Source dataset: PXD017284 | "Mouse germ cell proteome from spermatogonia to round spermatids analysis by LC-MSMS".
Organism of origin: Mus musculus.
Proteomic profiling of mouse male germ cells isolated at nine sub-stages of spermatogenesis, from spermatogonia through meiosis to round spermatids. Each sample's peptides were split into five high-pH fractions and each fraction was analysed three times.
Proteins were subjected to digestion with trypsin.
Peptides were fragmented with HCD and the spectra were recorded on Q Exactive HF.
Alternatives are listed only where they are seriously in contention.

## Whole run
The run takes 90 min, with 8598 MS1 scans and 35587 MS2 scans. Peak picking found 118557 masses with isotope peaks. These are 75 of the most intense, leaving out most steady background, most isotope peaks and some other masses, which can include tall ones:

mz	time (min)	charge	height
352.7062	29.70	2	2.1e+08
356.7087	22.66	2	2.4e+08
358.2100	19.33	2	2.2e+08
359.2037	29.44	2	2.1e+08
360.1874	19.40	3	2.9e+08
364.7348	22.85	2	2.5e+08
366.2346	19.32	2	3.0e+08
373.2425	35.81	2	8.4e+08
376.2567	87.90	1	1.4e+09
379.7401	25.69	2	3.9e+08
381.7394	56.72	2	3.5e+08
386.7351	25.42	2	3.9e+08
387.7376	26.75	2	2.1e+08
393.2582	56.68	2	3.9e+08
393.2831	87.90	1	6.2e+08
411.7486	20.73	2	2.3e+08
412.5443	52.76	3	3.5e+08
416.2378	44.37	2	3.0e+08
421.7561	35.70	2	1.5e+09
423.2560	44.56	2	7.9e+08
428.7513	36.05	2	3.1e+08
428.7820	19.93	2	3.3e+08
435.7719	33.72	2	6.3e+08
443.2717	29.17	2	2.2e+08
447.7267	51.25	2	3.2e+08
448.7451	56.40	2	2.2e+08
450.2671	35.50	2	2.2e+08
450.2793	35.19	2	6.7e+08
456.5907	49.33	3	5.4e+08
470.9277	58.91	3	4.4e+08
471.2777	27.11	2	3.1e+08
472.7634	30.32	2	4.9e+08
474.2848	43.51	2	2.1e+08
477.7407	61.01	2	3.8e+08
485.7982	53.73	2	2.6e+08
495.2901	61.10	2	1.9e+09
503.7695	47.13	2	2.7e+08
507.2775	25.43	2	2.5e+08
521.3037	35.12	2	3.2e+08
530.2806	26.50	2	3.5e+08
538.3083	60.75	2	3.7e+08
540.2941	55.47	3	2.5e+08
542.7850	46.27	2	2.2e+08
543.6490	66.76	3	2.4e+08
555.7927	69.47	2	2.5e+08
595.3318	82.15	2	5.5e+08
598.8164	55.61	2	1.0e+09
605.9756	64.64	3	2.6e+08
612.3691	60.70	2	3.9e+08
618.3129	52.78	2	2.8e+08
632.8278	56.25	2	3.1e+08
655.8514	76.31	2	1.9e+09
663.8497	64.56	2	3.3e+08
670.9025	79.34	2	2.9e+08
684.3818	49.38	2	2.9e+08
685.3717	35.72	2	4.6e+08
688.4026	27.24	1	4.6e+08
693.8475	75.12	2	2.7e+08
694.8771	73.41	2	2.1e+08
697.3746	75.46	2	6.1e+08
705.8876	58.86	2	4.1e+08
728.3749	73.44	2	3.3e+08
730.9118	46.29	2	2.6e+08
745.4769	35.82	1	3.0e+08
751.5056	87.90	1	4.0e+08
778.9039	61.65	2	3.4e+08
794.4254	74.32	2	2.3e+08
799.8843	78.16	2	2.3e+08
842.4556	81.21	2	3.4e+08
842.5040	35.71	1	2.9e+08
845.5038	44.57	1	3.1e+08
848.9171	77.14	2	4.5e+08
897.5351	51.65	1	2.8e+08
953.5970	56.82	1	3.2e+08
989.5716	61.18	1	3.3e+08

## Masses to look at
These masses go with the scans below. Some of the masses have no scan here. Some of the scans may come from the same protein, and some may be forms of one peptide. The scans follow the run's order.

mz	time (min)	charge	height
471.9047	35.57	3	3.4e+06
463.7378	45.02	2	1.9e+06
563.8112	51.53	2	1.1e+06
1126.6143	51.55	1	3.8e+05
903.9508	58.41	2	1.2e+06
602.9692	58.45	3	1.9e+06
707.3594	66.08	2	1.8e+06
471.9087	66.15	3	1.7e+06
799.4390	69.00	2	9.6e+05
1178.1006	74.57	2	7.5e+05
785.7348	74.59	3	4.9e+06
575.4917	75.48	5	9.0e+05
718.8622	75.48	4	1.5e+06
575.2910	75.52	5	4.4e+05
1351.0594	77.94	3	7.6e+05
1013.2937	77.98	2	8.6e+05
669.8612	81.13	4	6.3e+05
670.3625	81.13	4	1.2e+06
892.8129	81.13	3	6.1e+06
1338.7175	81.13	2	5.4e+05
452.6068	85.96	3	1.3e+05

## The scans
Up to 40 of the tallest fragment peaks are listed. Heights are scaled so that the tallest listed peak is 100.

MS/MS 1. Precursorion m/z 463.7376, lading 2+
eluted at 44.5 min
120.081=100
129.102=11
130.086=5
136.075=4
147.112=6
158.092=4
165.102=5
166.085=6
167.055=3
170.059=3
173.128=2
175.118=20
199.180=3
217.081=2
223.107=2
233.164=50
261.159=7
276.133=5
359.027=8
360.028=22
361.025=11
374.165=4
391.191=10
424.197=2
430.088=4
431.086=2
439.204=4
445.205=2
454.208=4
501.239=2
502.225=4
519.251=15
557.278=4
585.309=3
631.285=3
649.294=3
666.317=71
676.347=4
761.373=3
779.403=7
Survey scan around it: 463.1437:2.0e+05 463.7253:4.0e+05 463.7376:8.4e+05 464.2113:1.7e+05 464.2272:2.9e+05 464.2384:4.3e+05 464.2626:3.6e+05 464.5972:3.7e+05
Leading candidate: FIFQSER
Match confidence: 99%
From: Integrator complex subunit 5 (Ints5, Q8CHT3)
Explained peaks: Imm-F = 120.081, y1-NH3 = 158.092, y1 = 175.118, SE internal = 217.081, a2 = 233.164, b2 = 261.159, FQ internal = 276.133, y3-NH3 = 374.165, y3 = 391.191, y4-H2O = 501.239, y4-NH3 = 502.225, y4 = 519.251, y5-NH3 = 649.294, y5 = 666.317, y6 = 779.403

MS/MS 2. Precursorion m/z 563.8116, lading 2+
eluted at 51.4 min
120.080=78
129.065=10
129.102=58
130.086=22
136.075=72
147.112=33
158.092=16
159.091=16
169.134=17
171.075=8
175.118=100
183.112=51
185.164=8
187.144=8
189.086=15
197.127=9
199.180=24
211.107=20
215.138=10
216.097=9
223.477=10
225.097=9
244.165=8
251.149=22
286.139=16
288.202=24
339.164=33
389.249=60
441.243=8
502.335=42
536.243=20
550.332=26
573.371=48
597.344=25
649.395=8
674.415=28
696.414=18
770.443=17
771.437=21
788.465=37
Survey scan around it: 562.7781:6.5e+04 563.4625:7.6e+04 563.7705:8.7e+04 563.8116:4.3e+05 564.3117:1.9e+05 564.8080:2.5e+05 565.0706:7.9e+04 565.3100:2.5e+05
Leading candidate: [Gln->pyro-Glu]-QVQNTAITLR
Match confidence: 99%
From: ATPase MORC2A (Morc2a, Q69ZX6) (or a close relative)
Explained peaks: y1-NH3 = 158.092, y1 = 175.118, a2 = 183.112, IT-CO internal = 187.144, IT-H2O internal = 197.127, b2 = 211.107, IT internal = 215.138, NT internal = 216.097, y2 = 288.202, b3 = 339.164, y3 = 389.249, y4 = 502.335, b5-H2O = 536.243, y5 = 573.371, y6 = 674.415, y7-H2O = 770.443, y7-NH3 = 771.437, y7 = 788.465

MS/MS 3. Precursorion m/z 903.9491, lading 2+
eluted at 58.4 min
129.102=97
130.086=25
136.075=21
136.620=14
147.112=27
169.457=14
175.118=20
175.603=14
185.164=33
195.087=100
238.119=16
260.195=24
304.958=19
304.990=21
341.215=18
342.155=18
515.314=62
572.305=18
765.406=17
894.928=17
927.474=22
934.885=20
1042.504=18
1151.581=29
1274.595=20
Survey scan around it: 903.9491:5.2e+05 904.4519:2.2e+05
Leading candidate: HGFSNITGIDYSPSAIK
Match confidence: 99%
From: EEF1A lysine methyltransferase 2 (Eef1akmt2, Q9D853)
Explained peaks: y1-H2O = 129.102, y1-NH3 = 130.086, Imm-Y = 136.075, y1 = 147.112, b2 = 195.087, y2 = 260.195, b3 = 342.155, y5 = 515.314, y7 = 765.406, parent-H2O^2 = 894.928, b9 = 927.474, b10 = 1042.504, y11 = 1151.581, b12-H2O = 1274.595

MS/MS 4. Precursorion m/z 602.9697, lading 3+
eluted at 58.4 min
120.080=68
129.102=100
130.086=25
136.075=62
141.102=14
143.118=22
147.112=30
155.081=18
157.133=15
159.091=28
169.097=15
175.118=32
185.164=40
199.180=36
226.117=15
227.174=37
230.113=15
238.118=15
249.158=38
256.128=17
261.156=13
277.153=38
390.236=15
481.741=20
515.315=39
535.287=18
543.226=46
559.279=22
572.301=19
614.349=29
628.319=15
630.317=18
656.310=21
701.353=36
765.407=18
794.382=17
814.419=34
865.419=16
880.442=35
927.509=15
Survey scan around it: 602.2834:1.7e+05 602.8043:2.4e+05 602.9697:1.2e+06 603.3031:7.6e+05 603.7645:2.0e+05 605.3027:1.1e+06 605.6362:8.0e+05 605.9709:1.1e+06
The same neutral mass as scan 3, at another charge and at about the same time. Shared peaks include that scan's y1, y5 and y7.
Leading candidate: HGFSNITGIDYSPSAIK
Match confidence: 90%
From: EEF1A lysine methyltransferase 2 (Eef1akmt2, Q9D853)
Explained peaks: Imm-F = 120.080, y1-H2O = 129.102, y1-NH3 = 130.086, Imm-Y = 136.075, y1 = 147.112, PSA-H2O internal = 238.118, y5-H2O^2 = 249.158, PSA internal = 256.128, y5 = 515.315, b5 = 543.226, a6 = 628.319, b6 = 656.310, y7 = 765.407, y8 = 880.442

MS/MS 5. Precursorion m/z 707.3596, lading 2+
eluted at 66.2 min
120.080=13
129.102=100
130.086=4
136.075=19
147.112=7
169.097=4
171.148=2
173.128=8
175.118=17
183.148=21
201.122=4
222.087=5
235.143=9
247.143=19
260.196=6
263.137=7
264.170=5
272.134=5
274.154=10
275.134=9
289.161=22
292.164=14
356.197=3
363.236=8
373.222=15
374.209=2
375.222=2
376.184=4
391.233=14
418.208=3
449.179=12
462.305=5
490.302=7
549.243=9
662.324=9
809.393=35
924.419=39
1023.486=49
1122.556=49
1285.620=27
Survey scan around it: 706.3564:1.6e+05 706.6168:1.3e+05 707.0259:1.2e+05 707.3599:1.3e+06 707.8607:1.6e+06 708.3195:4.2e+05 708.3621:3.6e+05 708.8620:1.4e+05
Leading candidate: KYVVDFLMENR
Match confidence: 99%
From: Translation initiation factor eIF2B subunit gamma (Eif2b3, B1AUN2)
Explained peaks: Imm-F = 120.080, Imm-Y = 136.075, y1 = 175.118, YV-CO internal = 235.143, YV internal = 263.137, a2 = 264.170, y2-NH3 = 272.134, b2-H2O = 274.154, b2-NH3 = 275.134, y2 = 289.161, b2 = 292.164, a3 = 363.236, b3-H2O = 373.222, b3-NH3 = 374.209, DFL internal = 376.184, b3 = 391.233, a4 = 462.305, b4 = 490.302, y4 = 549.243, y5 = 662.324, y6 = 809.393, y7 = 924.419, y8 = 1023.486, y9 = 1122.556, y10 = 1285.620

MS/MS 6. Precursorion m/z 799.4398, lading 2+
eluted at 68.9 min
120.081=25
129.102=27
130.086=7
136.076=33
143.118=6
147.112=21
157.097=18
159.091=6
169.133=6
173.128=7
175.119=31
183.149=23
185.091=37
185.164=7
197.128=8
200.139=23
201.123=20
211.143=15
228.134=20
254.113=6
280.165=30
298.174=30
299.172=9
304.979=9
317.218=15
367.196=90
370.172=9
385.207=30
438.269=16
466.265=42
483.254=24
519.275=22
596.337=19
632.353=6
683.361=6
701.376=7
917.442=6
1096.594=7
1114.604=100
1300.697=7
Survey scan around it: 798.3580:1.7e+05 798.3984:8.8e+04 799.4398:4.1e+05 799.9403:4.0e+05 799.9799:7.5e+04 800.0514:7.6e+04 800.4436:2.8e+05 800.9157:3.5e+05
Leading candidate: SPISVPGGSALISN[Deamidated]LGK
Match confidence: 98%
From: Host cell factor 1 (Hcfc1, Q61191)
Explained peaks: y1-H2O = 129.102, y1-NH3 = 130.086, y1 = 147.112, a2 = 157.097, VP-CO internal = 169.133, IS-CO internal = 173.128, PI-CO internal = 183.149, b2 = 185.091, VP internal = 197.128, IS internal = 201.123, PI internal = 211.143, b3-H2O = 280.165, b3 = 298.174, y3 = 317.218, b4-H2O = 367.196, PGGSA internal = 370.172, b4 = 385.207, b5-H2O = 466.265, PGGSAL internal = 483.254, y5 = 519.275, y6 = 632.353, y12-H2O = 1096.594, y12 = 1114.604, y14 = 1300.697

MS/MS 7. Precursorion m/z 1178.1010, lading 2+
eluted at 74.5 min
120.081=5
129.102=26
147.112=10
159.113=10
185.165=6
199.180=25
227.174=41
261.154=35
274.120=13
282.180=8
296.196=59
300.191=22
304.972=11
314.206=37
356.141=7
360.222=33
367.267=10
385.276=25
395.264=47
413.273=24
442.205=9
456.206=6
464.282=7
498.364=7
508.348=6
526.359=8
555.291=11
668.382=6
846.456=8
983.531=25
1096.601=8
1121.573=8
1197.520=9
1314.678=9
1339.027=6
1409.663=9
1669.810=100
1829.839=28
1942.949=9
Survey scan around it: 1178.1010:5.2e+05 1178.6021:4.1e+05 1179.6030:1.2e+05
Leading candidate: LLSVLC[Carbamidomethyl]PEESMIHSSAQIVNK
Match confidence: 99%
From: Translation initiation factor eIF2B subunit gamma (Eif2b3, B1AUN2)
Explained peaks: y1-H2O = 129.102, y1 = 147.112, a2 = 199.180, b2 = 227.174, y2 = 261.154, LC[Carbamidomethyl] internal = 274.120, LSV-H2O internal = 282.180, b3-H2O = 296.196, LSV internal = 300.191, b3 = 314.206, PEE internal = 356.141, y3 = 360.222, a4 = 385.276, b4-H2O = 395.264, b4 = 413.273, a5 = 498.364, b5-H2O = 508.348, b5 = 526.359, b6-H2O = 668.382, y8 = 846.456, y9 = 983.531, y10 = 1096.601, y12 = 1314.678, y15 = 1669.810, y16 = 1829.839

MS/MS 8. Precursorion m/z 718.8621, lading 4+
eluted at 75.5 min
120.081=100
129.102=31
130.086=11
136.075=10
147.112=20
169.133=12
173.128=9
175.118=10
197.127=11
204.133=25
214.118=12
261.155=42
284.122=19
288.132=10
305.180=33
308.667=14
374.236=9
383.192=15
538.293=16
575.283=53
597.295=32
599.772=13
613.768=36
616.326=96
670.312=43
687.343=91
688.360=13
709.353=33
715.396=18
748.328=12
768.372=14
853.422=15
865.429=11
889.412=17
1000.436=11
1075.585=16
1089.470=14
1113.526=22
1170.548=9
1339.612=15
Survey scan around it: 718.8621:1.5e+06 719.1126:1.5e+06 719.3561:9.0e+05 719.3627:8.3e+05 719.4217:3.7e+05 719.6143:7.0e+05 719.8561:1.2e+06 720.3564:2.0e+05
Leading candidate: RYMELSDGHHIPVLGFGTFVPGEVSK
Match confidence: 90%
From: Aldo-keto reductase family 1, member C-like (Akr1cl, Q3UXL1)
Explained peaks: Imm-F = 120.081, y1-H2O = 129.102, y1-NH3 = 130.086, Imm-Y = 136.075, y1 = 147.112, PV-CO internal = 169.133, PV internal = 197.127, PGE internal = 284.122, y6^2 = 308.667, VPGE internal = 383.192, b10^2 = 613.768, y6 = 616.326, b11^2 = 670.312, y7 = 715.396, b13^2 = 768.372, b15^2 = 853.422, b9 = 1089.470, b11 = 1339.612

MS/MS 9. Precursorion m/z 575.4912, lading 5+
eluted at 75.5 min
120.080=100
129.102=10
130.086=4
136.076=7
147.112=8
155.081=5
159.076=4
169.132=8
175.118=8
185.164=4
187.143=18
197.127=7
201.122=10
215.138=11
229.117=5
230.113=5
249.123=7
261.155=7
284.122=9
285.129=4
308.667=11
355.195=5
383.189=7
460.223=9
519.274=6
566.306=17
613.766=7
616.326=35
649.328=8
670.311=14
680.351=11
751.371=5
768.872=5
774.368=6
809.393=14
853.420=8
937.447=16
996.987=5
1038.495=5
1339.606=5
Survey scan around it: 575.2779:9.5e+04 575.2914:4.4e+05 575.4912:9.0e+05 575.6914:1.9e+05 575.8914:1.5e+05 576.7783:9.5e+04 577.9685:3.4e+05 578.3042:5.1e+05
Leading candidate: RYMELSDGHHIPVLGFGTFVPGEVSK selected as M+1
Match confidence: 60%
Other contenders: something unlisted - 40%
From: Aldo-keto reductase family 1, member C-like (Akr1cl, Q3UXL1), if the peptide is right
Explained peaks: Imm-F = 120.080, y1-H2O = 129.102, y1-NH3 = 130.086, Imm-Y = 136.076, y1 = 147.112, PG internal = 155.081, GT internal = 159.076, PV-CO internal = 169.132, PV internal = 197.127, LS internal = 201.122, EV internal = 229.117, TF internal = 249.123, PGE internal = 284.122, y6^2 = 308.667, VPGE internal = 383.189, y5 = 519.274, b10^2 = 613.766, y6 = 616.326, b11^2 = 670.311, b15^2 = 853.420, b18-H2O^2 = 996.987, b11 = 1339.606

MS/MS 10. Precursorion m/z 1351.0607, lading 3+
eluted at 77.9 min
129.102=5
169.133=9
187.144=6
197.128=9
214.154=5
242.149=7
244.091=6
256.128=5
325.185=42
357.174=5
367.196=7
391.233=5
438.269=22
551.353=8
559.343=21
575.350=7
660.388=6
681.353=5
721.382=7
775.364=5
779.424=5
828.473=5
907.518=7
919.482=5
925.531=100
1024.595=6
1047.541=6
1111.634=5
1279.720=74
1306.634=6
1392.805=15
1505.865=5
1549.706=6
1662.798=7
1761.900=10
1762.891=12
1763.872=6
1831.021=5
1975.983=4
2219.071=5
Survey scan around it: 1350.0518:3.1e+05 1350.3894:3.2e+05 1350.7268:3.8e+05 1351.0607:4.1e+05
Leading candidate: KYVLASQEQQMNEIVTIDQPVQIIPASVPPATPTTIK selected as M+3
Match confidence: 98%
From: GA-binding protein alpha chain (Gabpa, Q00422)
Explained peaks: y1-H2O = 129.102, PV-CO internal = 169.133, PV internal = 197.128, QI-CO internal = 214.154, QI internal = 242.149, NE internal = 244.091, PAS internal = 256.128, QPV internal = 325.185, NEI internal = 357.174, PPAT internal = 367.196, b3 = 391.233, PVQI internal = 438.269, PVQII internal = 551.353, y5 = 559.343, b5 = 575.350, y6 = 660.388, b13^2 = 775.364, y8 = 828.473, y9-H2O = 907.518, b8 = 919.482, y9 = 925.531, y10 = 1024.595, b9 = 1047.541, y11 = 1111.634, y13 = 1279.720, b11 = 1306.634, y14 = 1392.805, y15 = 1505.865, b13 = 1549.706, b14 = 1662.798, b15 = 1761.900, b15 13C = 1762.891, b17 = 1975.983, b19 = 2219.071

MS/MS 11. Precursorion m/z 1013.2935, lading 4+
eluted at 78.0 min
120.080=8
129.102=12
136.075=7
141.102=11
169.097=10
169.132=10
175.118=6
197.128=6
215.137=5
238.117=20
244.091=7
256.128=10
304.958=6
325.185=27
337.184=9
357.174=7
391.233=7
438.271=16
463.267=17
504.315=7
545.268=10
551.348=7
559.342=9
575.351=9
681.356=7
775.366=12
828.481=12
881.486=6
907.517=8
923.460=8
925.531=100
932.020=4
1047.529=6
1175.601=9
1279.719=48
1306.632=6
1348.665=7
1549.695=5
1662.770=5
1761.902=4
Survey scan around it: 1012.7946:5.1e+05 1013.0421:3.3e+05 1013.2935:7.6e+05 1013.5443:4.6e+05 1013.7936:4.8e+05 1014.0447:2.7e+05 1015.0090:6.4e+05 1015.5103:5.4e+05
Leading candidate: KYVLASQEQQMNEIVTIDQPVQIIPASVPPATPTTIK selected as M+2
Match confidence: 90%
From: GA-binding protein alpha chain (Gabpa, Q00422)
Explained peaks: y1-H2O = 129.102, Imm-Y = 136.075, PA-CO internal = 141.102, PA internal = 169.097, PV-CO internal = 169.132, PV internal = 197.128, TI internal = 215.137, PAS-H2O internal = 238.117, NE internal = 244.091, PAS internal = 256.128, QPV internal = 325.185, NEI internal = 357.174, b3 = 391.233, PVQI internal = 438.271, y9^2 = 463.267, b4 = 504.315, y5 = 559.342, b5 = 575.351, b13^2 = 775.366, y8 = 828.481, y9-H2O = 907.517, b16-NH3^2 = 923.460, y9 = 925.531, b9 = 1047.529, b10 = 1175.601, y13 = 1279.719, b11 = 1306.632

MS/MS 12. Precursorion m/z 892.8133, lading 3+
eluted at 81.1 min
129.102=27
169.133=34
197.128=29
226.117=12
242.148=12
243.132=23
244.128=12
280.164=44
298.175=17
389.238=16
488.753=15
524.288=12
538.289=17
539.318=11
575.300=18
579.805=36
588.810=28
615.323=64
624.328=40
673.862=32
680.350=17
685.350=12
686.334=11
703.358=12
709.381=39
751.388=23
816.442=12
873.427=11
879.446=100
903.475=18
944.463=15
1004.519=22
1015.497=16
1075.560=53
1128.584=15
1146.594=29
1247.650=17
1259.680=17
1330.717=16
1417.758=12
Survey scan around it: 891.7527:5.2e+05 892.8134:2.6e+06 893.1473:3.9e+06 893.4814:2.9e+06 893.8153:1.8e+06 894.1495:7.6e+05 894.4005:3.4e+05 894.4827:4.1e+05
Leading candidate: MQLHGIAQPVTAVALAATSLQADKEI
Match confidence: 99%
From: GA-binding protein alpha chain (Gabpa, Q00422)
Explained peaks: PV-CO internal = 169.133, PV internal = 197.128, QP internal = 226.117, QL internal = 242.148, y2-H2O = 243.132, DK internal = 244.128, PVT-H2O internal = 280.164, PVT internal = 298.175, y3 = 389.238, b9^2 = 488.753, b10^2 = 538.289, PVTAVA internal = 539.318, y5 = 575.300, b11-H2O^2 = 579.805, b11^2 = 588.810, b12-H2O^2 = 615.323, b12^2 = 624.328, b13^2 = 673.862, b6 = 680.350, y6-H2O = 685.350, y6-NH3 = 686.334, y6 = 703.358, b14^2 = 709.381, b7 = 751.388, y7 = 816.442, b8 = 879.446, y8 = 903.475, y9 = 1004.519, b10 = 1075.560, y11-H2O = 1128.584, y11 = 1146.594, b12 = 1247.650, y12 = 1259.680, y13 = 1330.717, b14 = 1417.758

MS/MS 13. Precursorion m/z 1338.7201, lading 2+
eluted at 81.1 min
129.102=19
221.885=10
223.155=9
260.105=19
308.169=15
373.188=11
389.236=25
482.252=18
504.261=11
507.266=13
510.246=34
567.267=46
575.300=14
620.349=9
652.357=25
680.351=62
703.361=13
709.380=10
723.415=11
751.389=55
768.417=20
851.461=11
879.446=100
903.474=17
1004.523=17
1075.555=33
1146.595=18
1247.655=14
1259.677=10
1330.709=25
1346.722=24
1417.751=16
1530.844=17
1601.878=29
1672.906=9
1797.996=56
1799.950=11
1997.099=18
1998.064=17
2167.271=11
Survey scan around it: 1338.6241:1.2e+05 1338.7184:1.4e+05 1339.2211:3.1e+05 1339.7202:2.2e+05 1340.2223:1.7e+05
The same neutral mass as scan 12, in a different charge state and at about the same time. Shared peaks include that scan's y3, y5, y6, y8, y9, y11, y12 and y13.
Leading candidate: MQLHGIAQPVTAVALAATSLQADKEI
Match confidence: 99%
From: GA-binding protein alpha chain (Gabpa, Q00422)
Explained peaks: b2 = 260.105, LHG internal = 308.169, b3 = 373.188, y3 = 389.236, a4 = 482.252, y4 = 504.261, b4 = 510.246, b5 = 567.267, y5 = 575.300, a6 = 652.357, b6 = 680.351, y6 = 703.361, b14^2 = 709.380, b7 = 751.389, b8 = 879.446, y8 = 903.474, y9 = 1004.523, b10 = 1075.555, y11 = 1146.595, b12 = 1247.655, y12 = 1259.677, y13 = 1330.709, b13 = 1346.722, b14 = 1417.751, b15 = 1530.844, b16 = 1601.878, b17 = 1672.906, y18 = 1797.996, y20 = 1997.099

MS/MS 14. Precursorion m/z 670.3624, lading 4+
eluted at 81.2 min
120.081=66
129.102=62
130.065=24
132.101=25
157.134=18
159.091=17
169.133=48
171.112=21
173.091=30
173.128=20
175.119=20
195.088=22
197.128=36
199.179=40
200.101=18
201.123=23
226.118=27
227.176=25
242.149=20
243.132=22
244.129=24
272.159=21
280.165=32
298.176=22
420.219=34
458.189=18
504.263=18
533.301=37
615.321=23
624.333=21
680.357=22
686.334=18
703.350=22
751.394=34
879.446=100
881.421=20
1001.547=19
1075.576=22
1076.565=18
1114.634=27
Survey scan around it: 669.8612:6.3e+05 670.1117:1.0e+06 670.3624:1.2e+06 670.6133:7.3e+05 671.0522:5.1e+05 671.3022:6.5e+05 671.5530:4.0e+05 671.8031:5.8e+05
Leading candidate: MQLHGIAQPVTAVALAATSLQADKEI selected as M+2
Match confidence: 90%
From: GA-binding protein alpha chain (Gabpa, Q00422)
Explained peaks: y1 = 132.101, AAT-H2O internal = 226.118, GIA internal = 242.149, y2-H2O = 243.132, AAT internal = 244.129, VTA internal = 272.159, PVT-H2O internal = 280.165, PVT internal = 298.176, y4 = 504.263, b12-H2O^2 = 615.321, b12^2 = 624.333, b6 = 680.357, y6-NH3 = 686.334, y6 = 703.350, b7 = 751.394, b8 = 879.446, b10 = 1075.576

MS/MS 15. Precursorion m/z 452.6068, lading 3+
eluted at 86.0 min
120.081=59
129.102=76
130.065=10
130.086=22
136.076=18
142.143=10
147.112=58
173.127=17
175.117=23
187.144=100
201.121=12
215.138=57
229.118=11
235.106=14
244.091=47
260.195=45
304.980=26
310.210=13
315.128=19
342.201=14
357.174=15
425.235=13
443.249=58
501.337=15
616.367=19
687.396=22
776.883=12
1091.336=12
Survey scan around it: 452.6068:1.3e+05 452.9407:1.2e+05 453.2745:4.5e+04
Leading candidate: TLLDILADGAILK
Match confidence: 99%
From: Exonuclease 3'-5' domain-containing protein 2 (Exd2, Q8VEG4)
Explained peaks: y1-H2O = 129.102, y1-NH3 = 130.086, y1 = 147.112, y3^2 = 187.144, LD-CO internal = 201.121, b2 = 215.138, LD internal = 229.118, ADG internal = 244.091, y2 = 260.195, b3-H2O = 310.210, ADGA internal = 315.128, LLD internal = 342.201, LADG internal = 357.174, b4-H2O = 425.235, b4 = 443.249, y5 = 501.337, y6 = 616.367, y7 = 687.396

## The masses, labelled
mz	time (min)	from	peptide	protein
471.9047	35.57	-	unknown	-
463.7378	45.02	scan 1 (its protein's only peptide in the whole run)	FIFQSER	Ints5 (rests on one peptide)
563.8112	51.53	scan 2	[Gln->pyro-Glu]-QVQNTAITLR	Morc2a (or a close relative)
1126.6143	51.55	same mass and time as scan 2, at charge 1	[Gln->pyro-Glu]-QVQNTAITLR	Morc2a (or a close relative)
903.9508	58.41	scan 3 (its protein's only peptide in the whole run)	HGFSNITGIDYSPSAIK	Eef1akmt2 (rests on one peptide)
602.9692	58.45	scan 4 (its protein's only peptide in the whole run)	HGFSNITGIDYSPSAIK	Eef1akmt2 (rests on one peptide)
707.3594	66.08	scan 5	KYVVDFLMENR	Eif2b3
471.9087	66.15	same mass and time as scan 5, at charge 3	KYVVDFLMENR	Eif2b3
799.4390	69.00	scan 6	SPISVPGGSALISN[Deamidated]LGK	Hcfc1
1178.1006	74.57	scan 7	LLSVLC[Carbamidomethyl]PEESMIHSSAQIVNK	Eif2b3
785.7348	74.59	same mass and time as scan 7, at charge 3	LLSVLC[Carbamidomethyl]PEESMIHSSAQIVNK	Eif2b3
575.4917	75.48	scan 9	RYMELSDGHHIPVLGFGTFVPGEVSK selected as M+1 (uncertain)	Akr1cl, if the peptide is right
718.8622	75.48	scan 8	RYMELSDGHHIPVLGFGTFVPGEVSK	Akr1cl
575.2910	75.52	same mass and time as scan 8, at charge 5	RYMELSDGHHIPVLGFGTFVPGEVSK	Akr1cl
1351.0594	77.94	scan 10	KYVLASQEQQMNEIVTIDQPVQIIPASVPPATPTTIK selected as M+3	Gabpa
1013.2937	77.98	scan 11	KYVLASQEQQMNEIVTIDQPVQIIPASVPPATPTTIK selected as M+2	Gabpa
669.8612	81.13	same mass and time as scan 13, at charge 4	MQLHGIAQPVTAVALAATSLQADKEI	Gabpa
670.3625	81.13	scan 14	MQLHGIAQPVTAVALAATSLQADKEI selected as M+2	Gabpa
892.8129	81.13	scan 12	MQLHGIAQPVTAVALAATSLQADKEI	Gabpa
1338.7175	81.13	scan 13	MQLHGIAQPVTAVALAATSLQADKEI	Gabpa
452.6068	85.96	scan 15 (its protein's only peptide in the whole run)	TLLDILADGAILK	Exd2 (rests on one peptide)

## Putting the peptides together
- Scans 5 and 7: 2 peptides of Translation initiation factor eIF2B subunit gamma (Eif2b3, B1AUN2). These scans cover residues 209-219 and 329-349 of its 452 residues.
- Scans 10, 11, 12, 13 and 14: 2 peptides of GA-binding protein alpha chain (Gabpa, Q00422). These scans cover residues 249-285 and 429-454 of its 454 residues.